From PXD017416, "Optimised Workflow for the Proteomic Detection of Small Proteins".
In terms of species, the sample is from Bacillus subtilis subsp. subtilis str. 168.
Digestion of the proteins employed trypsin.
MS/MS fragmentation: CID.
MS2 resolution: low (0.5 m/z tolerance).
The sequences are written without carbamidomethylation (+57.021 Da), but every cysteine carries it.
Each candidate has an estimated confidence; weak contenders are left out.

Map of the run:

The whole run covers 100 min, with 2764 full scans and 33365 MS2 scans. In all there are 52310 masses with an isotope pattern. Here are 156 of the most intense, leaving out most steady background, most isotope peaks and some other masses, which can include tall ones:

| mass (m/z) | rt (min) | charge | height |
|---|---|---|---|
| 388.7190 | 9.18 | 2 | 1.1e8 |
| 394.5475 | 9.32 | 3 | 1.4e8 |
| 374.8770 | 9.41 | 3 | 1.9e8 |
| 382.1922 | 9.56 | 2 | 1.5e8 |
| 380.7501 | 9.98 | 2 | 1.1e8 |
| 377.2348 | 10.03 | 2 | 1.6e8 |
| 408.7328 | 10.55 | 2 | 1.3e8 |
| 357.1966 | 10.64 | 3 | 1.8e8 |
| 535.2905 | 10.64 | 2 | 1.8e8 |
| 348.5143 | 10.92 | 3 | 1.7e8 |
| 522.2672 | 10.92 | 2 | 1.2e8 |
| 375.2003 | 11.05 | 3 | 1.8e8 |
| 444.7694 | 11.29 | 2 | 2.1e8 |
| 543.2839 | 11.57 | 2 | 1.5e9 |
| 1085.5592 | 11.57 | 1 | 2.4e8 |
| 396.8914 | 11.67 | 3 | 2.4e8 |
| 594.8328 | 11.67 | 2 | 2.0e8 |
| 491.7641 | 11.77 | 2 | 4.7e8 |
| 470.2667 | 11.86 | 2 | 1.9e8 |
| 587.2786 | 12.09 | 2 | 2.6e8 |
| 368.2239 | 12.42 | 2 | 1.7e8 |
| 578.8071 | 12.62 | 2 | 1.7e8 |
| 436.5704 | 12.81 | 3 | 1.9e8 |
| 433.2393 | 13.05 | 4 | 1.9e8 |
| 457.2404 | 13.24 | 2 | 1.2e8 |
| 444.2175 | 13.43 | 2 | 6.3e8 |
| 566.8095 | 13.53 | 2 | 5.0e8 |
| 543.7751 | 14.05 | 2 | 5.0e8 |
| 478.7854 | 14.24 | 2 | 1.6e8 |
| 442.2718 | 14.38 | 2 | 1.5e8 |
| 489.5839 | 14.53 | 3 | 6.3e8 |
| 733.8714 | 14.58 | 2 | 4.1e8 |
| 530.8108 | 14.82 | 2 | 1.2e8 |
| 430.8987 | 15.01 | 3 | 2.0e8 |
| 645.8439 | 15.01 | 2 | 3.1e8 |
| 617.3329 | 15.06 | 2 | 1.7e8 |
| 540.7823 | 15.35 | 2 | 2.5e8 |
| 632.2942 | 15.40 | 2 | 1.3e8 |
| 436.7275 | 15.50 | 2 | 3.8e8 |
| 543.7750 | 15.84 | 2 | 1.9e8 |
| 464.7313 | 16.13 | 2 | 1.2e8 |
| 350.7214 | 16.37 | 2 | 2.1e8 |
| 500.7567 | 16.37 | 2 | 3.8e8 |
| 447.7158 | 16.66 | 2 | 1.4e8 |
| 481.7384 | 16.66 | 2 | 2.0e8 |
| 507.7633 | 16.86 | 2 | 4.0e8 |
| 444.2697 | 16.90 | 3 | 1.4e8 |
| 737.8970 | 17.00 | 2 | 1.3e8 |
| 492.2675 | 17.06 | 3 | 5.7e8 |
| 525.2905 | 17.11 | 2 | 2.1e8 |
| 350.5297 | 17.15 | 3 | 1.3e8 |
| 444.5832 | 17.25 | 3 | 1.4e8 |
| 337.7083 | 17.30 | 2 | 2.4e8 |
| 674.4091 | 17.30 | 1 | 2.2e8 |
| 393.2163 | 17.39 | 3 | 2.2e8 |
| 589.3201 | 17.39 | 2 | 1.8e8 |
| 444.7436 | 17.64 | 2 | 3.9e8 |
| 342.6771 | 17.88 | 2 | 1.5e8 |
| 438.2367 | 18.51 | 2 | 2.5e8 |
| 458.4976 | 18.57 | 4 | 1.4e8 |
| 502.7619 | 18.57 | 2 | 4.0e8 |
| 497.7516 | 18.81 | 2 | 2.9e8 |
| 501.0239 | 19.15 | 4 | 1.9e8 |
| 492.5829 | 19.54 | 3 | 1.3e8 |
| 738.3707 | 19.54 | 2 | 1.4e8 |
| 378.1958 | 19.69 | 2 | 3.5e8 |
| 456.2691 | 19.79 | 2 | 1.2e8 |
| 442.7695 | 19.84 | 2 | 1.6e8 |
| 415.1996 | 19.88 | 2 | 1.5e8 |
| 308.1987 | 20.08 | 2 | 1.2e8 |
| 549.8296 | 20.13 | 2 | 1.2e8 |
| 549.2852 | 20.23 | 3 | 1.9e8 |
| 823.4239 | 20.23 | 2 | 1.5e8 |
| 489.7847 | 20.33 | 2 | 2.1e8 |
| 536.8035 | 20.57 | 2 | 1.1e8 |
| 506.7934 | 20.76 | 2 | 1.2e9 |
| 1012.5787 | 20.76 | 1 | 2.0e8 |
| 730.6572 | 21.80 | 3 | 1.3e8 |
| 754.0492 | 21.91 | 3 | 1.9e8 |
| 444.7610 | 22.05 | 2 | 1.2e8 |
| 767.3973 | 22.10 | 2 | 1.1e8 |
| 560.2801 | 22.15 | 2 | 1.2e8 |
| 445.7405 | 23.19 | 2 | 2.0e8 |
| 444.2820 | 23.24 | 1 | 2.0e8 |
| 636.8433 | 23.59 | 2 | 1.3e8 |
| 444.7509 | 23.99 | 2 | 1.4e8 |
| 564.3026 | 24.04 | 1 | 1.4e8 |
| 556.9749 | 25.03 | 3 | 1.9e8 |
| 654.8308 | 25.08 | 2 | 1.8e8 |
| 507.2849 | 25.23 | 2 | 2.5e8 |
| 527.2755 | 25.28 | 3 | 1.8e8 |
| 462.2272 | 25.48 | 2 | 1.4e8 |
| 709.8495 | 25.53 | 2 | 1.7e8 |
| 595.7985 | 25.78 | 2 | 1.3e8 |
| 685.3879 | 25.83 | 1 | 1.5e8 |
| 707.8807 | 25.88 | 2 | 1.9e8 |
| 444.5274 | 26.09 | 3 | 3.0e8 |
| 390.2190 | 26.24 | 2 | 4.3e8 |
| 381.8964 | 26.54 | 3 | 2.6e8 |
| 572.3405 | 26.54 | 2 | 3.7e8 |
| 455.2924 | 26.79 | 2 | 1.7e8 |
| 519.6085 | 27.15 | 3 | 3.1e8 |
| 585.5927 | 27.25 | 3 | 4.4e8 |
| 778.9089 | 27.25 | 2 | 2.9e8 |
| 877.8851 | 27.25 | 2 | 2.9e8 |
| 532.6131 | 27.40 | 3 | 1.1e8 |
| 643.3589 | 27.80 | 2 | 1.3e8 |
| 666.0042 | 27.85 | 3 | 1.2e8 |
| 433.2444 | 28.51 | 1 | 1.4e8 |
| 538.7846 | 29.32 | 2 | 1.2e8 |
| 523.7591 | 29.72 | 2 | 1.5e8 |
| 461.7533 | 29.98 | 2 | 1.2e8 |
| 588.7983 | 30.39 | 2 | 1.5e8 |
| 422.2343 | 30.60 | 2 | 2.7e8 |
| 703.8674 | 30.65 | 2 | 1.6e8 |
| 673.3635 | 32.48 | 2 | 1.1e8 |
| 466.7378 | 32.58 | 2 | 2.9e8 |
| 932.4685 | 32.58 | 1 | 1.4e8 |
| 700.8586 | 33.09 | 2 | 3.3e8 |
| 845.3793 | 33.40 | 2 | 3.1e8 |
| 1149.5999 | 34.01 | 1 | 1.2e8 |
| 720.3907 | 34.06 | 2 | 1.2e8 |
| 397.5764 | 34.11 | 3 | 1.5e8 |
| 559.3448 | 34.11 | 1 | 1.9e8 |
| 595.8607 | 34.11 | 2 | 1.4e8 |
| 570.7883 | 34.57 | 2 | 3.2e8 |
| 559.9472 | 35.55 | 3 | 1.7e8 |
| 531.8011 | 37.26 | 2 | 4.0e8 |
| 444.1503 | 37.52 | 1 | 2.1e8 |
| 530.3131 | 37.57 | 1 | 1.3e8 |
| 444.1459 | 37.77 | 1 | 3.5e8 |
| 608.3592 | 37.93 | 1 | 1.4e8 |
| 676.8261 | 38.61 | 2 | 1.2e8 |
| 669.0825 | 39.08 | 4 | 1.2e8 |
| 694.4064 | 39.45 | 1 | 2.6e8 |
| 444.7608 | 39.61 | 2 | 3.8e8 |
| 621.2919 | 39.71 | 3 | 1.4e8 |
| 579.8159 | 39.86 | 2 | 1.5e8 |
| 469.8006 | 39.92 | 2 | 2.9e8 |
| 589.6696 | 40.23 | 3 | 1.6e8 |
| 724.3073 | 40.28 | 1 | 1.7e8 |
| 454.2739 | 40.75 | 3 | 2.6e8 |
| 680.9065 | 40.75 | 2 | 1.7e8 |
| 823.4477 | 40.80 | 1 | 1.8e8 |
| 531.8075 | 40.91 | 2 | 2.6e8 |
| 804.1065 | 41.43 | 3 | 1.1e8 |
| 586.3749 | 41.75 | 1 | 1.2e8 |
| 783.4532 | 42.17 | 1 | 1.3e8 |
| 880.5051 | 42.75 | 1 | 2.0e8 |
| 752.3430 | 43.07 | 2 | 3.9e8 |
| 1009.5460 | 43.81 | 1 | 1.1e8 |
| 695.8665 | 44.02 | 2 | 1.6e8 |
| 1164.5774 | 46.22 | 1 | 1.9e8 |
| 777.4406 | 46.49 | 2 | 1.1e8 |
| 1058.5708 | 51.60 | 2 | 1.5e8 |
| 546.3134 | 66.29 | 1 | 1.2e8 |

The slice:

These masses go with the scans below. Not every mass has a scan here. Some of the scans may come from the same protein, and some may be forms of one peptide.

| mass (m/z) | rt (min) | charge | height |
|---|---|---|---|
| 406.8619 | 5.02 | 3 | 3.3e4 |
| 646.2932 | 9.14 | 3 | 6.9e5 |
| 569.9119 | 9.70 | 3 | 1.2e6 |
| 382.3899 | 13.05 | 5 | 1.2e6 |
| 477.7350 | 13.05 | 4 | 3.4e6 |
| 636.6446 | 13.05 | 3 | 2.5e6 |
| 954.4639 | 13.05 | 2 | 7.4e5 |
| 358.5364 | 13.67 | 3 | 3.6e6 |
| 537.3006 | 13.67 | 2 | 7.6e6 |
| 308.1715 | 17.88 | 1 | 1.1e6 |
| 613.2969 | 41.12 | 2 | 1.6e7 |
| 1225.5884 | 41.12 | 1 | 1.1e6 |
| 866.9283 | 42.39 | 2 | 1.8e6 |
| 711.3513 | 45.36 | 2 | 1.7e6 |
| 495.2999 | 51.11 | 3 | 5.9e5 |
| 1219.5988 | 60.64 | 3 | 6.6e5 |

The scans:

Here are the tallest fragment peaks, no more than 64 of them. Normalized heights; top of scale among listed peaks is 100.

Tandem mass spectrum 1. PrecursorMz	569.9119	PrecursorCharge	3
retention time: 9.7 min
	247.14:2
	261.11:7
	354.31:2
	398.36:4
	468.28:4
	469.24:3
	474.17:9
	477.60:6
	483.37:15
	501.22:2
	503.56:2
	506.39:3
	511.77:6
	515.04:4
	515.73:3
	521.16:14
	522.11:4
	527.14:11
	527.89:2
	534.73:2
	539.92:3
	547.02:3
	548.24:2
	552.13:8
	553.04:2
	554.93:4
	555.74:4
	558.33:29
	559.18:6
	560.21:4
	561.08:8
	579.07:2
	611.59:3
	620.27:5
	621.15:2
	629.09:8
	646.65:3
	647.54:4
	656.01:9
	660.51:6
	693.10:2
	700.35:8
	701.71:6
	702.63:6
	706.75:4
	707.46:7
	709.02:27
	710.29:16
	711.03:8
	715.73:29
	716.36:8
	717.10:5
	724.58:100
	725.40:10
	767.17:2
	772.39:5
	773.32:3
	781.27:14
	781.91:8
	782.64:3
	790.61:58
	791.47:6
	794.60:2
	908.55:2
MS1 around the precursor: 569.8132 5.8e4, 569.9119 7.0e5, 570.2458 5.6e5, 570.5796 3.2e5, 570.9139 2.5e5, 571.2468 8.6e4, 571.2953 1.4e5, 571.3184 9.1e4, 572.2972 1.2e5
Top hit: KYCSTCNSHTAHLE
Confidence: 0.99
Protein: Large ribosomal subunit protein bL33B (rpmGB, Q06798)
Peaks accounted for:
	247.14:2 = unknown
	261.11:7 = y2
	354.31:2 = unknown
	398.36:4 = unknown
	468.28:4 = unknown
	469.24:3 = unknown
	474.17:9 = unknown
	477.60:6 = unknown
	483.37:15 = b12^3+
	501.22:2 = unknown
	503.56:2 = unknown
	506.39:3 = unknown
	511.77:6 = unknown
	515.04:4 = unknown
	515.73:3 = unknown
	521.16:14 = b4-H2O or b13^3+
	522.11:4 = unknown
	527.14:11 = unknown
	527.89:2 = unknown
	534.73:2 = y9^2+
	539.92:3 = unknown
	547.02:3 = unknown
	548.24:2 = unknown
	552.13:8 = unknown
	553.04:2 = unknown
	554.93:4 = unknown
	555.74:4 = unknown
	558.33:29 = unknown
	559.18:6 = unknown
	560.21:4 = unknown
	561.08:8 = b9-H2O^2+ or b9-NH3^2+
	579.07:2 = unknown
	611.59:3 = unknown
	620.27:5 = unknown
	621.15:2 = unknown
	629.09:8 = unknown
	646.65:3 = unknown
	647.54:4 = unknown
	656.01:9 = b11^2+
	660.51:6 = unknown
	693.10:2 = unknown
	700.35:8 = unknown
	701.71:6 = unknown
	702.63:6 = unknown
	706.75:4 = unknown
	707.46:7 = y6
	709.02:27 = y12^2+
	710.29:16 = unknown
	711.03:8 = unknown
	715.73:29 = b12-H2O^2+ or b12-NH3^2+
	716.36:8 = unknown
	717.10:5 = unknown
	724.58:100 = b12^2+
	725.40:10 = unknown
	767.17:2 = unknown
	772.39:5 = unknown
	773.32:3 = unknown
	781.27:14 = b13^2+ or y13-H2O^2+
	781.91:8 = unknown
	782.64:3 = unknown
	790.61:58 = y13^2+
	791.47:6 = unknown
	794.60:2 = unknown
	908.55:2 = y8

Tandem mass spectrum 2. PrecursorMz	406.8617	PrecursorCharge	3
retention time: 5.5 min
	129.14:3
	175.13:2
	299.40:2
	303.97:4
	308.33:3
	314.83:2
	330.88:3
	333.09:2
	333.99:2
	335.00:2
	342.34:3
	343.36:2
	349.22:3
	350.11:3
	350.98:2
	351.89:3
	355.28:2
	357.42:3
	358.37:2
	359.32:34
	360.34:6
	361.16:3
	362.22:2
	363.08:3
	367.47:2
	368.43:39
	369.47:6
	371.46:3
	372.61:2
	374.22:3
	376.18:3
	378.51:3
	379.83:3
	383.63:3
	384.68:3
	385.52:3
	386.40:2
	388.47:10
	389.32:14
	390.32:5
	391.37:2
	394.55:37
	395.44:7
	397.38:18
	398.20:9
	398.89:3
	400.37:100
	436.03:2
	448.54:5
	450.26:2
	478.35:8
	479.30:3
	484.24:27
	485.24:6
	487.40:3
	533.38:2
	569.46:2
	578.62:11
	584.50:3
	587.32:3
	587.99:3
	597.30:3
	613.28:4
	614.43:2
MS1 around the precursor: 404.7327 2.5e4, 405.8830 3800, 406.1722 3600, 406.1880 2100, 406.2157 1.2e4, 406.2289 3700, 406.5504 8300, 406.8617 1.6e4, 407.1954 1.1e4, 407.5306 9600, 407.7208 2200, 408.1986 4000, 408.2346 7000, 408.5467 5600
Top hit: DRPDEKESSR
Confidence: 0.99
Protein: Uncharacterized protein YvdC (yvdC, O32263)
Peaks accounted for:
	129.14:3 = unknown
	175.13:2 = unknown
	299.40:2 = unknown
	303.97:4 = unknown
	308.33:3 = unknown
	314.83:2 = unknown
	330.88:3 = unknown
	333.09:2 = unknown
	333.99:2 = unknown
	335.00:2 = unknown
	342.34:3 = unknown
	343.36:2 = unknown
	349.22:3 = y3
	350.11:3 = unknown
	350.98:2 = unknown
	351.89:3 = unknown
	355.28:2 = unknown
	357.42:3 = unknown
	358.37:2 = unknown
	359.32:34 = y6-H2O^2+
	360.34:6 = unknown
	361.16:3 = unknown
	362.22:2 = unknown
	363.08:3 = unknown
	367.47:2 = unknown
	368.43:39 = y6^2+
	369.47:6 = unknown
	371.46:3 = unknown
	372.61:2 = unknown
	374.22:3 = unknown
	376.18:3 = unknown
	378.51:3 = unknown
	379.83:3 = unknown
	383.63:3 = unknown
	384.68:3 = unknown
	385.52:3 = unknown
	386.40:2 = unknown
	388.47:10 = unknown
	389.32:14 = unknown
	390.32:5 = unknown
	391.37:2 = unknown
	394.55:37 = unknown
	395.44:7 = unknown
	397.38:18 = unknown
	398.20:9 = unknown
	398.89:3 = unknown
	400.37:100 = unknown
	436.03:2 = unknown
	448.54:5 = unknown
	450.26:2 = unknown
	478.35:8 = y4
	479.30:3 = unknown
	484.24:27 = b4
	485.24:6 = b4 13C
	487.40:3 = unknown
	533.38:2 = unknown
	569.46:2 = unknown
	578.62:11 = unknown
	584.50:3 = unknown
	587.32:3 = unknown
	587.99:3 = unknown
	597.30:3 = unknown
	613.28:4 = b5
	614.43:2 = unknown

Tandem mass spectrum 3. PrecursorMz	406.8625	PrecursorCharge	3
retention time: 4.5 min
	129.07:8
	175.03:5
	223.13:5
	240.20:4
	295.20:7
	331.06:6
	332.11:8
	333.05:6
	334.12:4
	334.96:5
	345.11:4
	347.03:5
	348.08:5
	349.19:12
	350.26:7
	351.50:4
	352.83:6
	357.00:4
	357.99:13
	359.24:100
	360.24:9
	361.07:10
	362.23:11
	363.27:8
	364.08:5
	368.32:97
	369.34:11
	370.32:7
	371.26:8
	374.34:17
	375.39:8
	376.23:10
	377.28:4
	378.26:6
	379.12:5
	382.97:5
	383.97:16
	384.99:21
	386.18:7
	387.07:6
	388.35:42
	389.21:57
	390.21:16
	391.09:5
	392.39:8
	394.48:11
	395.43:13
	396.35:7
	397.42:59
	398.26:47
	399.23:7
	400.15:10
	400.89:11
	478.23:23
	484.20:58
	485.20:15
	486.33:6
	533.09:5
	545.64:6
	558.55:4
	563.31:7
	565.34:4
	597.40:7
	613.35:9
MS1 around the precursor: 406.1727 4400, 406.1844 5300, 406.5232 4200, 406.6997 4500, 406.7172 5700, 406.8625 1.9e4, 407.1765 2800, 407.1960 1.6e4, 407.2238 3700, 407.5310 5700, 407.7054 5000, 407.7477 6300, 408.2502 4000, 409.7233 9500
The same precursor as scan 2. The peaks in common include scan 2's b4, b5, y3, y4 and y6^2+.
Top hit: DRPDEKESSR
Confidence: 0.95
Protein: Uncharacterized protein YvdC (yvdC, O32263)
Peaks accounted for:
	129.07:8 = unknown
	175.03:5 = unknown
	223.13:5 = unknown
	240.20:4 = unknown
	295.20:7 = unknown
	331.06:6 = unknown
	332.11:8 = unknown
	333.05:6 = unknown
	334.12:4 = unknown
	334.96:5 = unknown
	345.11:4 = unknown
	347.03:5 = unknown
	348.08:5 = unknown
	349.19:12 = y3
	350.26:7 = unknown
	351.50:4 = unknown
	352.83:6 = unknown
	357.00:4 = unknown
	357.99:13 = unknown
	359.24:100 = unknown
	360.24:9 = unknown
	361.07:10 = unknown
	362.23:11 = b6-H2O^2+
	363.27:8 = unknown
	364.08:5 = unknown
	368.32:97 = y6^2+
	369.34:11 = unknown
	370.32:7 = unknown
	371.26:8 = unknown
	374.34:17 = unknown
	375.39:8 = unknown
	376.23:10 = unknown
	377.28:4 = unknown
	378.26:6 = unknown
	379.12:5 = unknown
	382.97:5 = unknown
	383.97:16 = unknown
	384.99:21 = unknown
	386.18:7 = unknown
	387.07:6 = unknown
	388.35:42 = unknown
	389.21:57 = unknown
	390.21:16 = unknown
	391.09:5 = unknown
	392.39:8 = unknown
	394.48:11 = unknown
	395.43:13 = unknown
	396.35:7 = unknown
	397.42:59 = unknown
	398.26:47 = unknown
	399.23:7 = unknown
	400.15:10 = unknown
	400.89:11 = precursor-H2O^3+
	478.23:23 = y4
	484.20:58 = b4
	485.20:15 = b4 13C
	486.33:6 = unknown
	533.09:5 = unknown
	545.64:6 = unknown
	558.55:4 = unknown
	563.31:7 = unknown
	565.34:4 = unknown
	597.40:7 = unknown
	613.35:9 = b5

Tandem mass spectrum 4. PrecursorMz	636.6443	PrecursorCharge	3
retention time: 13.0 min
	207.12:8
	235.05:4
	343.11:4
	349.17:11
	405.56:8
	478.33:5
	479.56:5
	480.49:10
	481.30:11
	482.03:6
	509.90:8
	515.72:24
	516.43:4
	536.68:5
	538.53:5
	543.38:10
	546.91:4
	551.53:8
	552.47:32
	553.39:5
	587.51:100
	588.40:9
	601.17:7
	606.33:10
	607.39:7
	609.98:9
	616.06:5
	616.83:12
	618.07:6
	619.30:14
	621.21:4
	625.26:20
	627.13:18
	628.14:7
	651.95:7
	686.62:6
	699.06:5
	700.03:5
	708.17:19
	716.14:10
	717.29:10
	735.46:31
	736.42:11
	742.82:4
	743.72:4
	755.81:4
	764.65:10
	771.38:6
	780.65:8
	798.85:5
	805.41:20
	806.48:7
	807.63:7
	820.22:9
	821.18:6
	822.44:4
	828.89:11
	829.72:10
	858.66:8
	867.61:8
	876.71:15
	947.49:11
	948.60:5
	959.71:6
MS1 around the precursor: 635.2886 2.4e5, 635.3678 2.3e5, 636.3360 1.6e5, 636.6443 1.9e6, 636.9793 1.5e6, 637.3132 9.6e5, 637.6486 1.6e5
Top hit: AYEIGRDRPDEKESSR
Confidence: 0.99
Protein: Uncharacterized protein YvdC (yvdC, O32263)
Peaks accounted for:
	207.12:8 = a2
	235.05:4 = b2
	343.11:4 = unknown
	349.17:11 = y3
	405.56:8 = unknown
	478.33:5 = y4
	479.56:5 = unknown
	480.49:10 = unknown
	481.30:11 = b8^2+
	482.03:6 = unknown
	509.90:8 = unknown
	515.72:24 = y13^3+
	516.43:4 = unknown
	536.68:5 = unknown
	538.53:5 = unknown
	543.38:10 = y9-H2O^2+
	546.91:4 = unknown
	551.53:8 = unknown
	552.47:32 = y9^2+
	553.39:5 = unknown
	587.51:100 = b10^2+
	588.40:9 = unknown
	601.17:7 = unknown
	606.33:10 = y5
	607.39:7 = unknown
	609.98:9 = y10^2+
	616.06:5 = unknown
	616.83:12 = unknown
	618.07:6 = unknown
	619.30:14 = unknown
	621.21:4 = unknown
	625.26:20 = unknown
	627.13:18 = unknown
	628.14:7 = unknown
	651.95:7 = b11^2+
	686.62:6 = unknown
	699.06:5 = unknown
	700.03:5 = unknown
	708.17:19 = unknown
	716.14:10 = b12^2+ or y12^2+
	717.29:10 = y6-H2O
	735.46:31 = y6
	736.42:11 = y6 13C
	742.82:4 = unknown
	743.72:4 = unknown
	755.81:4 = unknown
	764.65:10 = unknown
	771.38:6 = unknown
	780.65:8 = b13^2+
	798.85:5 = unknown
	805.41:20 = b7
	806.48:7 = b7 13C
	807.63:7 = unknown
	820.22:9 = unknown
	821.18:6 = unknown
	822.44:4 = unknown
	828.89:11 = unknown
	829.72:10 = unknown
	858.66:8 = unknown
	867.61:8 = b15^2+
	876.71:15 = unknown
	947.49:11 = y8
	948.60:5 = y8 13C
	959.71:6 = unknown

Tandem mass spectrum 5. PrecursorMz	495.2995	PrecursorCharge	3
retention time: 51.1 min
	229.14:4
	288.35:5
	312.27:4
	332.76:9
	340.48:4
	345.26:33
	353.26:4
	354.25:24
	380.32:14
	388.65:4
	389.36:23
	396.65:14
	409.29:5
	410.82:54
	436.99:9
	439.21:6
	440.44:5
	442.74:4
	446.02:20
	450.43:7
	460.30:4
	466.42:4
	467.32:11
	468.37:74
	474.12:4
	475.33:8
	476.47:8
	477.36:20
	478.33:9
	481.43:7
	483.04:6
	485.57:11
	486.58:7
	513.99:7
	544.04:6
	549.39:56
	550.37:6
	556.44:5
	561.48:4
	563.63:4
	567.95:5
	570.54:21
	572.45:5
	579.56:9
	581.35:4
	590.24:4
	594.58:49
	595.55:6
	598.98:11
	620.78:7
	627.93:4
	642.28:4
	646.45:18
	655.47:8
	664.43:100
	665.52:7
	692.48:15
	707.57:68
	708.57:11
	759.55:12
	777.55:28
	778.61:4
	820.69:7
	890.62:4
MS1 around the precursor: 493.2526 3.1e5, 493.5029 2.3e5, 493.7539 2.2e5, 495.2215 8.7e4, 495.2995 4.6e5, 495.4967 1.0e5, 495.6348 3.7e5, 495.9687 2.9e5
Top hit: KPAALIILDGFGLR
Confidence: 0.99
Protein: 2,3-bisphosphoglycerate-independent phosphoglycerate mutase (gpmI, P39773)
Peaks accounted for:
	229.14:4 = unknown
	288.35:5 = y2
	312.27:4 = unknown
	332.76:9 = y6^2+
	340.48:4 = unknown
	345.26:33 = y3
	353.26:4 = unknown
	354.25:24 = b7^2+
	380.32:14 = y7-H2O^2+
	388.65:4 = unknown
	389.36:23 = y7^2+
	396.65:14 = unknown
	409.29:5 = unknown
	410.82:54 = b8^2+
	436.99:9 = y8-H2O^2+
	439.21:6 = unknown
	440.44:5 = unknown
	442.74:4 = unknown
	446.02:20 = y8^2+
	450.43:7 = unknown
	460.30:4 = unknown
	466.42:4 = unknown
	467.32:11 = unknown
	468.37:74 = b9^2+
	474.12:4 = unknown
	475.33:8 = y4-NH3
	476.47:8 = unknown
	477.36:20 = unknown
	478.33:9 = unknown
	481.43:7 = b5
	483.04:6 = unknown
	485.57:11 = unknown
	486.58:7 = unknown
	513.99:7 = unknown
	544.04:6 = unknown
	549.39:56 = y5
	550.37:6 = y5 13C
	556.44:5 = unknown
	561.48:4 = unknown
	563.63:4 = unknown
	567.95:5 = unknown
	570.54:21 = b11^2+
	572.45:5 = unknown
	579.56:9 = unknown
	581.35:4 = unknown
	590.24:4 = unknown
	594.58:49 = y11^2+
	595.55:6 = unknown
	598.98:11 = b12^2+
	620.78:7 = unknown
	627.93:4 = unknown
	642.28:4 = unknown
	646.45:18 = y6-H2O or b13-H2O^2+
	655.47:8 = b13^2+
	664.43:100 = y6
	665.52:7 = y6 13C
	692.48:15 = unknown
	707.57:68 = b7
	708.57:11 = b7 13C
	759.55:12 = unknown
	777.55:28 = y7
	778.61:4 = y7 13C
	820.69:7 = b8
	890.62:4 = y8

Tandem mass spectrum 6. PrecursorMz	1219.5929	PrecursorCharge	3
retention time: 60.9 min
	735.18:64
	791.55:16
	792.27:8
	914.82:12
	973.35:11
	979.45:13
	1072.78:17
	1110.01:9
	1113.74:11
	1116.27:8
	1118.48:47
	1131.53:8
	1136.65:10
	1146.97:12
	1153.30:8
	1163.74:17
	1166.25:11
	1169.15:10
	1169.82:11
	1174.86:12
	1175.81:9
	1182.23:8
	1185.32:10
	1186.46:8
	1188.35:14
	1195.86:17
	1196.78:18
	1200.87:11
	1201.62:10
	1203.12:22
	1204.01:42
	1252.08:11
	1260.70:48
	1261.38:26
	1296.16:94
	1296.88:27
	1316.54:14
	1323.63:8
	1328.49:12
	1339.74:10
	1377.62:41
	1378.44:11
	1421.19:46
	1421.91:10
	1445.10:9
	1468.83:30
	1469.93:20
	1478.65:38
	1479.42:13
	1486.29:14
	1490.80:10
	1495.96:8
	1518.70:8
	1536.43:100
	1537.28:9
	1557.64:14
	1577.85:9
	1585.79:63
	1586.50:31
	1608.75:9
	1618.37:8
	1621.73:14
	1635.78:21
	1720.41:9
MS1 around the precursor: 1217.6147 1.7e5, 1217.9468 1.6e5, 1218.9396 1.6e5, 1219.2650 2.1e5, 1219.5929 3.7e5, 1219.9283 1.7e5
Top hit: SALDVVDDSYAN(+0.98)GIYDEFVIPSVITKENGEPVAK with an M+1 precursor
Confidence: 0.75
Other possibilities: SALDVVDDSYANGIYDEFVIPSVITKEN(+0.98)GEPVAK with an M+1 precursor [0.10]; other [0.15]
Protein: 2,3-bisphosphoglycerate-independent phosphoglycerate mutase (gpmI, P39773)
Peaks accounted for, assuming the first:
	735.18:64 = y14^2+
	791.55:16 = unknown
	792.27:8 = unknown
	914.82:12 = y17^2+ or b17^2+
	973.35:11 = unknown
	979.45:13 = y18^2+ or b18-H2O^2+
	1072.78:17 = y10
	1110.01:9 = unknown
	1113.74:11 = unknown
	1116.27:8 = unknown
	1118.48:47 = y20^2+ or b11-H2O
	1131.53:8 = unknown
	1136.65:10 = b11
	1146.97:12 = unknown
	1153.30:8 = unknown
	1163.74:17 = unknown
	1166.25:11 = unknown
	1169.15:10 = unknown
	1169.82:11 = unknown
	1174.86:12 = y21^2+
	1175.81:9 = unknown
	1182.23:8 = unknown
	1185.32:10 = unknown
	1186.46:8 = unknown
	1188.35:14 = unknown
	1195.86:17 = unknown
	1196.78:18 = unknown
	1200.87:11 = unknown
	1201.62:10 = unknown
	1203.12:22 = y22^2+
	1204.01:42 = unknown
	1252.08:11 = unknown
	1260.70:48 = y23^2+
	1261.38:26 = unknown
	1296.16:94 = y24^2+
	1296.88:27 = unknown
	1316.54:14 = unknown
	1323.63:8 = unknown
	1328.49:12 = unknown
	1339.74:10 = unknown
	1377.62:41 = y25^2+
	1378.44:11 = unknown
	1421.19:46 = y26^2+
	1421.91:10 = unknown
	1445.10:9 = unknown
	1468.83:30 = y14
	1469.93:20 = y14 13C
	1478.65:38 = y27^2+
	1479.42:13 = unknown
	1486.29:14 = unknown
	1490.80:10 = unknown
	1495.96:8 = unknown
	1518.70:8 = unknown
	1536.43:100 = y28^2+
	1537.28:9 = unknown
	1557.64:14 = b29^2+
	1577.85:9 = unknown
	1585.79:63 = y29^2+
	1586.50:31 = unknown
	1608.75:9 = unknown
	1618.37:8 = unknown
	1621.73:14 = b30^2+
	1635.78:21 = y30^2+
	1720.41:9 = unknown

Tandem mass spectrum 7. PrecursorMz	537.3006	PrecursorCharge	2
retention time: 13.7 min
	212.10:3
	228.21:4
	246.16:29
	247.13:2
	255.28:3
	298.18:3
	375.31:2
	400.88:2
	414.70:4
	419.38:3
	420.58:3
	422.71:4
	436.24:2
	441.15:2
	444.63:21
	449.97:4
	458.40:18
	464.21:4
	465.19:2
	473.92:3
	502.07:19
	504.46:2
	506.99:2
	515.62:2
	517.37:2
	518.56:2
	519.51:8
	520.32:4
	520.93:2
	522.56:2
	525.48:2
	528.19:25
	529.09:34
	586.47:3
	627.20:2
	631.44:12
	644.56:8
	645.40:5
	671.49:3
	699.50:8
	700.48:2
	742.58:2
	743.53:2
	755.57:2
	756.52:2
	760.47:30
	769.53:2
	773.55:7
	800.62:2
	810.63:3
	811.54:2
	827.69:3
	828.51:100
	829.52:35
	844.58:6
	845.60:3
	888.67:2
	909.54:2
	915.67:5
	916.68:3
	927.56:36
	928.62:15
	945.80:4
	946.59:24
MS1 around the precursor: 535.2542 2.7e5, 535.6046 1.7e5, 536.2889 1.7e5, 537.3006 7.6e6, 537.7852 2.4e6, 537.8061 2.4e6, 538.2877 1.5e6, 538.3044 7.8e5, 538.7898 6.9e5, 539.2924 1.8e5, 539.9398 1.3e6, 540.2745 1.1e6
Top hit: ASAAERLEVK
Confidence: 0.99
Protein: Large ribosomal subunit protein bL33B (rpmGB, Q06798)
Peaks accounted for:
	212.10:3 = b3-H2O
	228.21:4 = y2-H2O
	246.16:29 = y2
	247.13:2 = unknown
	255.28:3 = unknown
	298.18:3 = unknown
	375.31:2 = y3
	400.88:2 = unknown
	414.70:4 = unknown
	419.38:3 = unknown
	420.58:3 = unknown
	422.71:4 = unknown
	436.24:2 = unknown
	441.15:2 = unknown
	444.63:21 = unknown
	449.97:4 = unknown
	458.40:18 = y8^2+
	464.21:4 = unknown
	465.19:2 = unknown
	473.92:3 = unknown
	502.07:19 = y9^2+
	504.46:2 = unknown
	506.99:2 = unknown
	515.62:2 = unknown
	517.37:2 = unknown
	518.56:2 = unknown
	519.51:8 = unknown
	520.32:4 = unknown
	520.93:2 = unknown
	522.56:2 = unknown
	525.48:2 = unknown
	528.19:25 = precursor-H2O^2+
	529.09:34 = unknown
	586.47:3 = b6
	627.20:2 = unknown
	631.44:12 = unknown
	644.56:8 = y5
	645.40:5 = y5 13C
	671.49:3 = a7
	699.50:8 = b7
	700.48:2 = b7 13C
	742.58:2 = unknown
	743.53:2 = unknown
	755.57:2 = y6-H2O
	756.52:2 = y6-NH3
	760.47:30 = unknown
	769.53:2 = unknown
	773.55:7 = y6
	800.62:2 = unknown
	810.63:3 = unknown
	811.54:2 = unknown
	827.69:3 = unknown
	828.51:100 = b8
	829.52:35 = b8 13C
	844.58:6 = y7
	845.60:3 = y7 13C
	888.67:2 = unknown
	909.54:2 = b9-H2O
	915.67:5 = y8
	916.68:3 = y8 13C
	927.56:36 = b9
	928.62:15 = b9 13C
	945.80:4 = unknown
	946.59:24 = unknown

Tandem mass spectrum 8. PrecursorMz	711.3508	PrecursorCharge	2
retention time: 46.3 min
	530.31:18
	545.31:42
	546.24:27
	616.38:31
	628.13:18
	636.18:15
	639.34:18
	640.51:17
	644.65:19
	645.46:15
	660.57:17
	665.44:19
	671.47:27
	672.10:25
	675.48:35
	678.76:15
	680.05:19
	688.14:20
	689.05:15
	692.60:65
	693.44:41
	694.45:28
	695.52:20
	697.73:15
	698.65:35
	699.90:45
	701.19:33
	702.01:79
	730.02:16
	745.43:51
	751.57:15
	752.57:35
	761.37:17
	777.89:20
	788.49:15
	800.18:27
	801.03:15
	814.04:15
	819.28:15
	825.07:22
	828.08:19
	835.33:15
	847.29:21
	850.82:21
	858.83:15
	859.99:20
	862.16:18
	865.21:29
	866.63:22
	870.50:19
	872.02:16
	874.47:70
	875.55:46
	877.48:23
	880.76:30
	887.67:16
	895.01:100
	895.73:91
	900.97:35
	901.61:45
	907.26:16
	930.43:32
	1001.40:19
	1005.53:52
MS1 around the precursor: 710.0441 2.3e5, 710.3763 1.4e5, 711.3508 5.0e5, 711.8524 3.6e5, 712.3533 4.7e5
Top hit: VGFLMEEAGELAR
Confidence: 0.90
Protein: Uncharacterized protein YvdC (yvdC, O32263)
Peaks accounted for:
	530.31:18 = b5-H2O
	545.31:42 = y5
	546.24:27 = unknown
	616.38:31 = y6
	628.13:18 = unknown
	636.18:15 = unknown
	639.34:18 = unknown
	640.51:17 = unknown
	644.65:19 = unknown
	645.46:15 = unknown
	660.57:17 = unknown
	665.44:19 = unknown
	671.47:27 = unknown
	672.10:25 = unknown
	675.48:35 = unknown
	678.76:15 = unknown
	680.05:19 = unknown
	688.14:20 = unknown
	689.05:15 = unknown
	692.60:65 = unknown
	693.44:41 = unknown
	694.45:28 = unknown
	695.52:20 = unknown
	697.73:15 = unknown
	698.65:35 = unknown
	699.90:45 = unknown
	701.19:33 = unknown
	702.01:79 = unknown
	730.02:16 = unknown
	745.43:51 = y7
	751.57:15 = unknown
	752.57:35 = unknown
	761.37:17 = unknown
	777.89:20 = unknown
	788.49:15 = unknown
	800.18:27 = unknown
	801.03:15 = unknown
	814.04:15 = unknown
	819.28:15 = unknown
	825.07:22 = unknown
	828.08:19 = unknown
	835.33:15 = unknown
	847.29:21 = unknown
	850.82:21 = unknown
	858.83:15 = unknown
	859.99:20 = unknown
	862.16:18 = unknown
	865.21:29 = unknown
	866.63:22 = unknown
	870.50:19 = unknown
	872.02:16 = unknown
	874.47:70 = y8
	875.55:46 = y8 13C
	877.48:23 = b8
	880.76:30 = unknown
	887.67:16 = unknown
	895.01:100 = unknown
	895.73:91 = unknown
	900.97:35 = unknown
	901.61:45 = unknown
	907.26:16 = unknown
	930.43:32 = unknown
	1001.40:19 = unknown
	1005.53:52 = y9

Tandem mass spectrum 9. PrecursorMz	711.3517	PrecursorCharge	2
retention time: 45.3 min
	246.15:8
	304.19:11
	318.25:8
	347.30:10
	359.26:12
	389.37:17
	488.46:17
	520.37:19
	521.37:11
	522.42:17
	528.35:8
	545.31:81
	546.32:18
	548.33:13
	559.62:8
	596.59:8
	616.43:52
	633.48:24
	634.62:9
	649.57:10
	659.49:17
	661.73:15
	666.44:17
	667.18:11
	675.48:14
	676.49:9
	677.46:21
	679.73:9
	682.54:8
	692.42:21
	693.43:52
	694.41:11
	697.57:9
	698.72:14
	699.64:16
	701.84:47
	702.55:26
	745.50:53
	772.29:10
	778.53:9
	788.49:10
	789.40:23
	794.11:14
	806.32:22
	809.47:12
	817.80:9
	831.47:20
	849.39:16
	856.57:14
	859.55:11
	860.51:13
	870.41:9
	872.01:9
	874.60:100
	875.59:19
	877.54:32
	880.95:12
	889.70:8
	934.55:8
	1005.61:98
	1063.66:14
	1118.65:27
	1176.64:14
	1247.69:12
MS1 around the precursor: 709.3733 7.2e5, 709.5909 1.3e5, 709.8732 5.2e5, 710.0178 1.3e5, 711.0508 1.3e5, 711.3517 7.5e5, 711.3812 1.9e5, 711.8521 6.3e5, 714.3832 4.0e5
Same precursor as scan 8. The peaks in common include scan 8's b8, y5, y6, y7, y8 and y9.
Top hit: VGFLMEEAGELAR
Confidence: 0.99
Protein: Uncharacterized protein YvdC (yvdC, O32263)
Peaks accounted for:
	246.15:8 = y2
	304.19:11 = b3
	318.25:8 = unknown
	347.30:10 = unknown
	359.26:12 = y3
	389.37:17 = a4
	488.46:17 = y4
	520.37:19 = a5
	521.37:11 = unknown
	522.42:17 = unknown
	528.35:8 = y5-NH3
	545.31:81 = y5
	546.32:18 = y5 13C
	548.33:13 = b5
	559.62:8 = y10^2+
	596.59:8 = unknown
	616.43:52 = y6
	633.48:24 = y11^2+
	634.62:9 = unknown
	649.57:10 = unknown
	659.49:17 = b6-H2O
	661.73:15 = unknown
	666.44:17 = unknown
	667.18:11 = unknown
	675.48:14 = unknown
	676.49:9 = unknown
	677.46:21 = b6
	679.73:9 = unknown
	682.54:8 = unknown
	692.42:21 = unknown
	693.43:52 = unknown
	694.41:11 = unknown
	697.57:9 = unknown
	698.72:14 = unknown
	699.64:16 = unknown
	701.84:47 = unknown
	702.55:26 = precursor-H2O^2+
	745.50:53 = y7
	772.29:10 = unknown
	778.53:9 = a7
	788.49:10 = b7-H2O
	789.40:23 = unknown
	794.11:14 = unknown
	806.32:22 = unknown
	809.47:12 = unknown
	817.80:9 = unknown
	831.47:20 = unknown
	849.39:16 = unknown
	856.57:14 = y8-H2O
	859.55:11 = b8-H2O
	860.51:13 = unknown
	870.41:9 = unknown
	872.01:9 = unknown
	874.60:100 = y8
	875.59:19 = y8 13C
	877.54:32 = b8
	880.95:12 = unknown
	889.70:8 = unknown
	934.55:8 = b9
	1005.61:98 = y9
	1063.66:14 = b10
	1118.65:27 = y10
	1176.64:14 = b11
	1247.69:12 = b12

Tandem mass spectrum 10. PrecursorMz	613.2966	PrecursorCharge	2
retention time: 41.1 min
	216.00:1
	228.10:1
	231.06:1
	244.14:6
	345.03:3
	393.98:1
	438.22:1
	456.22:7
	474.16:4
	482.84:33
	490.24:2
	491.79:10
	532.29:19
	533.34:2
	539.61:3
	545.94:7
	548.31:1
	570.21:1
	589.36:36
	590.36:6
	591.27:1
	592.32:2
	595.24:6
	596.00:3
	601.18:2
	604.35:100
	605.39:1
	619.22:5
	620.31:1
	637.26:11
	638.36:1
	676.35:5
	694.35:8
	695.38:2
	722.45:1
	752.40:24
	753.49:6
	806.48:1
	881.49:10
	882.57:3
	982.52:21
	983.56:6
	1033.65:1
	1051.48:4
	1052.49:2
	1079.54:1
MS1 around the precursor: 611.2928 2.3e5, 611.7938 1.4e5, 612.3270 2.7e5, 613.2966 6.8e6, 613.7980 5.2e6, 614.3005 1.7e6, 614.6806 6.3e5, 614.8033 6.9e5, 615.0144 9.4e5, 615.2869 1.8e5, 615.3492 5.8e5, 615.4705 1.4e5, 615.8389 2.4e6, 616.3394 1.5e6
Top hit: GWTEYGPFIR
Confidence: 0.99
Protein: Uncharacterized protein YvdC (yvdC, O32263)
Peaks accounted for:
	216.00:1 = unknown
	228.10:1 = unknown
	231.06:1 = unknown
	244.14:6 = b2
	345.03:3 = b3
	393.98:1 = unknown
	438.22:1 = unknown
	456.22:7 = b4-H2O
	474.16:4 = b4
	482.84:33 = y8-H2O^2+
	490.24:2 = unknown
	491.79:10 = y8^2+
	532.29:19 = y4
	533.34:2 = y4 13C
	539.61:3 = unknown
	545.94:7 = unknown
	548.31:1 = unknown
	570.21:1 = unknown
	589.36:36 = y5
	590.36:6 = y5 13C
	591.27:1 = unknown
	592.32:2 = unknown
	595.24:6 = unknown
	596.00:3 = unknown
	601.18:2 = unknown
	604.35:100 = precursor-H2O^2+
	605.39:1 = unknown
	619.22:5 = b5-H2O
	620.31:1 = b5-H2O 13C
	637.26:11 = b5
	638.36:1 = b5 13C
	676.35:5 = b6-H2O
	694.35:8 = b6
	695.38:2 = b6 13C
	722.45:1 = unknown
	752.40:24 = y6
	753.49:6 = y6 13C
	806.48:1 = unknown
	881.49:10 = y7
	882.57:3 = y7 13C
	982.52:21 = y8
	983.56:6 = y8 13C
	1033.65:1 = unknown
	1051.48:4 = b9
	1052.49:2 = b9 13C
	1079.54:1 = unknown

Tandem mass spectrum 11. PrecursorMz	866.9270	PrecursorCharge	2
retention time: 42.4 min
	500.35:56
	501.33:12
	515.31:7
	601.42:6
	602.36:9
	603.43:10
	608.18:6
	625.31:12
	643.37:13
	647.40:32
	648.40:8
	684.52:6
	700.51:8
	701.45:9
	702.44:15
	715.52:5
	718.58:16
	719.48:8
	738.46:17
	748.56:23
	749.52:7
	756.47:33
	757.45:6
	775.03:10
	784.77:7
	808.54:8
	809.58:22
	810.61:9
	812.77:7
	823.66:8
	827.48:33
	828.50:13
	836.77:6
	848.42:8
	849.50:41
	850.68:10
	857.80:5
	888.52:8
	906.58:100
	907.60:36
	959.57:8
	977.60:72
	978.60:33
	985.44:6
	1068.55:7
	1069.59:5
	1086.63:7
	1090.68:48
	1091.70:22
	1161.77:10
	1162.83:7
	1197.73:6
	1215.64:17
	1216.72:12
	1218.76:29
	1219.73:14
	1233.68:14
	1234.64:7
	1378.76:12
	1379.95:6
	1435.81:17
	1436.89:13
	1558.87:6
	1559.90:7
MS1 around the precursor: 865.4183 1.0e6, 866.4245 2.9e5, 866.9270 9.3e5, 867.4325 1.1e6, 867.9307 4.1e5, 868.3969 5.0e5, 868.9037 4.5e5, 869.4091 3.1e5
Top hit: SPLGCGALAGTTFPIDR
Confidence: 0.99
Protein: Argininosuccinate lyase (argH, O34858)
Peaks accounted for:
	500.35:56 = y4
	501.33:12 = y4 13C
	515.31:7 = b5
	601.42:6 = unknown
	602.36:9 = unknown
	603.43:10 = unknown
	608.18:6 = unknown
	625.31:12 = b7-H2O
	643.37:13 = b7
	647.40:32 = y5
	648.40:8 = y5 13C
	684.52:6 = unknown
	700.51:8 = unknown
	701.45:9 = unknown
	702.44:15 = unknown
	715.52:5 = unknown
	718.58:16 = y14^2+
	719.48:8 = unknown
	738.46:17 = b8-H2O
	748.56:23 = y6
	749.52:7 = y6 13C
	756.47:33 = b8
	757.45:6 = b8 13C
	775.03:10 = y15^2+
	784.77:7 = unknown
	808.54:8 = unknown
	809.58:22 = b9-H2O
	810.61:9 = b9-H2O 13C
	812.77:7 = unknown
	823.66:8 = y16^2+
	827.48:33 = b9
	828.50:13 = b9 13C
	836.77:6 = unknown
	848.42:8 = unknown
	849.50:41 = y7
	850.68:10 = y7 13C
	857.80:5 = unknown
	888.52:8 = y8-H2O
	906.58:100 = y8
	907.60:36 = y8 13C
	959.57:8 = y9-H2O
	977.60:72 = y9
	978.60:33 = y9 13C
	985.44:6 = b11
	1068.55:7 = b12-H2O
	1069.59:5 = unknown
	1086.63:7 = b12
	1090.68:48 = y10
	1091.70:22 = y10 13C
	1161.77:10 = y11
	1162.83:7 = y11 13C
	1197.73:6 = unknown
	1215.64:17 = b13-H2O
	1216.72:12 = b13-H2O 13C
	1218.76:29 = y12
	1219.73:14 = y12 13C
	1233.68:14 = b13
	1234.64:7 = b13 13C
	1378.76:12 = y13
	1379.95:6 = y13 13C
	1435.81:17 = y14
	1436.89:13 = y14 13C
	1558.87:6 = b16
	1559.90:7 = b16 13C

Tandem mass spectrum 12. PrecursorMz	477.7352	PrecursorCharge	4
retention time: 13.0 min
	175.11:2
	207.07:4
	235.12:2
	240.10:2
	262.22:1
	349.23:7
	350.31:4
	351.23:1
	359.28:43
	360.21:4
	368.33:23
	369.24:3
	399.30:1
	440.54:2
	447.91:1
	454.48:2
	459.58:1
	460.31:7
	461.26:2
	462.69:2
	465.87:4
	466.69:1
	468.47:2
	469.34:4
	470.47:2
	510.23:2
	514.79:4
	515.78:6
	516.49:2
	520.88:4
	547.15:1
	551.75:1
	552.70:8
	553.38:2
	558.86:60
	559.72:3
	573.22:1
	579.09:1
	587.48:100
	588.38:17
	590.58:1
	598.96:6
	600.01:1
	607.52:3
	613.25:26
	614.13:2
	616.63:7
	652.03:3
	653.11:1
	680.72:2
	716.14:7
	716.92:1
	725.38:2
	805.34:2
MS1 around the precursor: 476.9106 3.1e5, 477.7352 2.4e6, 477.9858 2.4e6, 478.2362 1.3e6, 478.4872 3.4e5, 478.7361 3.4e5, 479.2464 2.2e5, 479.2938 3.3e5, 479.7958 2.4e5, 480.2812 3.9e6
Same neutral mass as scan 4, in a different charge state and at about the same time. Recurring here: that scan's b10^2+, b11^2+, y3 and y13^3+.
Top hit: AYEIGRDRPDEKESSR
Confidence: 0.99
Protein: Uncharacterized protein YvdC (yvdC, O32263)
Peaks accounted for:
	175.11:2 = unknown
	207.07:4 = a2
	235.12:2 = unknown
	240.10:2 = unknown
	262.22:1 = unknown
	349.23:7 = y3
	350.31:4 = unknown
	351.23:1 = unknown
	359.28:43 = unknown
	360.21:4 = unknown
	368.33:23 = y6^2+
	369.24:3 = unknown
	399.30:1 = unknown
	440.54:2 = unknown
	447.91:1 = unknown
	454.48:2 = unknown
	459.58:1 = unknown
	460.31:7 = unknown
	461.26:2 = unknown
	462.69:2 = unknown
	465.87:4 = unknown
	466.69:1 = unknown
	468.47:2 = unknown
	469.34:4 = unknown
	470.47:2 = unknown
	510.23:2 = unknown
	514.79:4 = unknown
	515.78:6 = y13^3+
	516.49:2 = unknown
	520.88:4 = unknown
	547.15:1 = unknown
	551.75:1 = unknown
	552.70:8 = y9^2+ or y14-H2O^3+
	553.38:2 = unknown
	558.86:60 = y14^3+
	559.72:3 = unknown
	573.22:1 = unknown
	579.09:1 = unknown
	587.48:100 = b10^2+
	588.38:17 = unknown
	590.58:1 = unknown
	598.96:6 = unknown
	600.01:1 = unknown
	607.52:3 = unknown
	613.25:26 = y15^3+
	614.13:2 = unknown
	616.63:7 = unknown
	652.03:3 = b11^2+
	653.11:1 = unknown
	680.72:2 = unknown
	716.14:7 = unknown
	716.92:1 = unknown
	725.38:2 = unknown
	805.34:2 = unknown

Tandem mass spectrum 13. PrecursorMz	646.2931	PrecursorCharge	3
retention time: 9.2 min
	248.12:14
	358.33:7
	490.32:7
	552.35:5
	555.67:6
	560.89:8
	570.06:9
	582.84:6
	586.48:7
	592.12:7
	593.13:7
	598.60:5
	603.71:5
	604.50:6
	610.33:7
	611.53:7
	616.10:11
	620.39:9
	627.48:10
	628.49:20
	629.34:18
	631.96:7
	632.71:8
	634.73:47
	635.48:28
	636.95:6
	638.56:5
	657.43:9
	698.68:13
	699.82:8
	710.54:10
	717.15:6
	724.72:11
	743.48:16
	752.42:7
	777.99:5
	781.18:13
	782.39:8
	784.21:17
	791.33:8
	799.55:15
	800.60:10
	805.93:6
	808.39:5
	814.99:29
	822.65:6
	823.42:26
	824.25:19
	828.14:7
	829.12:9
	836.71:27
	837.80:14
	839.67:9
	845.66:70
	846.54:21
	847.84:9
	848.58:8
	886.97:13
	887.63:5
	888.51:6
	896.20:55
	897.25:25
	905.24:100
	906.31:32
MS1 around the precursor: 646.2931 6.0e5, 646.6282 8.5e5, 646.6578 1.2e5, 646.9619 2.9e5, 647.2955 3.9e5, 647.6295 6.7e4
Relative to scan 1, the neutral mass is about 229.14 Da heavier. The peaks in common include scan 1's b12^2+. Moved by the same mass, divided by the ion's charge: that scan's y2 to 490.32 (y4 here), y12^2+ to 823.42 (y14^2+ here), y13^2+ to 905.24 (y15^2+ here).
Top hit: KYCSTCNSHTAHLETK
Confidence: 0.99
Protein: Large ribosomal subunit protein bL33B (rpmGB, Q06798)
Peaks accounted for:
	248.12:14 = y2
	358.33:7 = unknown
	490.32:7 = y4
	552.35:5 = unknown
	555.67:6 = unknown
	560.89:8 = unknown
	570.06:9 = b9^2+
	582.84:6 = unknown
	586.48:7 = unknown
	592.12:7 = unknown
	593.13:7 = unknown
	598.60:5 = unknown
	603.71:5 = unknown
	604.50:6 = unknown
	610.33:7 = unknown
	611.53:7 = unknown
	616.10:11 = unknown
	620.39:9 = b10^2+
	627.48:10 = y5
	628.49:20 = unknown
	629.34:18 = unknown
	631.96:7 = unknown
	632.71:8 = unknown
	634.73:47 = unknown
	635.48:28 = unknown
	636.95:6 = unknown
	638.56:5 = unknown
	657.43:9 = unknown
	698.68:13 = y6
	699.82:8 = unknown
	710.54:10 = unknown
	717.15:6 = unknown
	724.72:11 = b12^2+
	743.48:16 = y13^2+
	752.42:7 = unknown
	777.99:5 = unknown
	781.18:13 = b13^2+
	782.39:8 = unknown
	784.21:17 = unknown
	791.33:8 = unknown
	799.55:15 = y7
	800.60:10 = y7 13C
	805.93:6 = unknown
	808.39:5 = unknown
	814.99:29 = unknown
	822.65:6 = unknown
	823.42:26 = y14^2+
	824.25:19 = unknown
	828.14:7 = unknown
	829.12:9 = unknown
	836.71:27 = b14-H2O^2+
	837.80:14 = unknown
	839.67:9 = unknown
	845.66:70 = b14^2+
	846.54:21 = unknown
	847.84:9 = unknown
	848.58:8 = unknown
	886.97:13 = unknown
	887.63:5 = unknown
	888.51:6 = unknown
	896.20:55 = b15^2+
	897.25:25 = unknown
	905.24:100 = y15^2+
	906.31:32 = unknown

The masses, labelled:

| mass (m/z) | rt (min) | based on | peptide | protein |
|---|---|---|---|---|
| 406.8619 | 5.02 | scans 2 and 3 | DRPDEKESSR | yvdC |
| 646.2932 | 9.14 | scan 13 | KYCSTCNSHTAHLETK | rpmGB |
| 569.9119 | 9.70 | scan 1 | KYCSTCNSHTAHLE | rpmGB |
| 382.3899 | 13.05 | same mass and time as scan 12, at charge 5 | AYEIGRDRPDEKESSR | yvdC |
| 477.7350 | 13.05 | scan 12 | AYEIGRDRPDEKESSR | yvdC |
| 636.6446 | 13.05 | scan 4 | AYEIGRDRPDEKESSR | yvdC |
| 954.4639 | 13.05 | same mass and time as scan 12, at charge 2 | AYEIGRDRPDEKESSR | yvdC |
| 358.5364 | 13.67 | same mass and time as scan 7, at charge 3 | ASAAERLEVK | rpmGB |
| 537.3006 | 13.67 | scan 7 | ASAAERLEVK | rpmGB |
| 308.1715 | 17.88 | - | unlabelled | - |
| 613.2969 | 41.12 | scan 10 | GWTEYGPFIR | yvdC |
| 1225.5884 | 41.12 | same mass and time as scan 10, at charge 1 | GWTEYGPFIR | yvdC |
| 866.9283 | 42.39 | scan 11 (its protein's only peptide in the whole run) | SPLGCGALAGTTFPIDR | argH (rests on one peptide) |
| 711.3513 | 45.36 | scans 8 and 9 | VGFLMEEAGELAR | yvdC |
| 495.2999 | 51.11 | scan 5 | KPAALIILDGFGLR | gpmI |
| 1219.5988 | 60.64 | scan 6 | SALDVVDDSYAN(+0.98)GIYDEFVIPSVITKENGEPVAK with an M+1 precursor (uncertain) | gpmI |

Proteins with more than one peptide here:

- Scans 1, 7 and 13: 3 peptides of Large ribosomal subunit protein bL33B (rpmGB, Q06798). These scans cover residues 24-49 of its 49 residues.
- Scans 2, 3, 4, 8, 9, 10 and 12: 4 peptides of Uncharacterized protein YvdC (yvdC, O32263). These scans cover residues 18-40 and 44-59 of its 106 residues.
- Scans 5 and 6: 2 peptides of 2,3-bisphosphoglycerate-independent phosphoglycerate mutase (gpmI, P39773). These scans cover residues 4-17 and 215-248 of its 511 residues.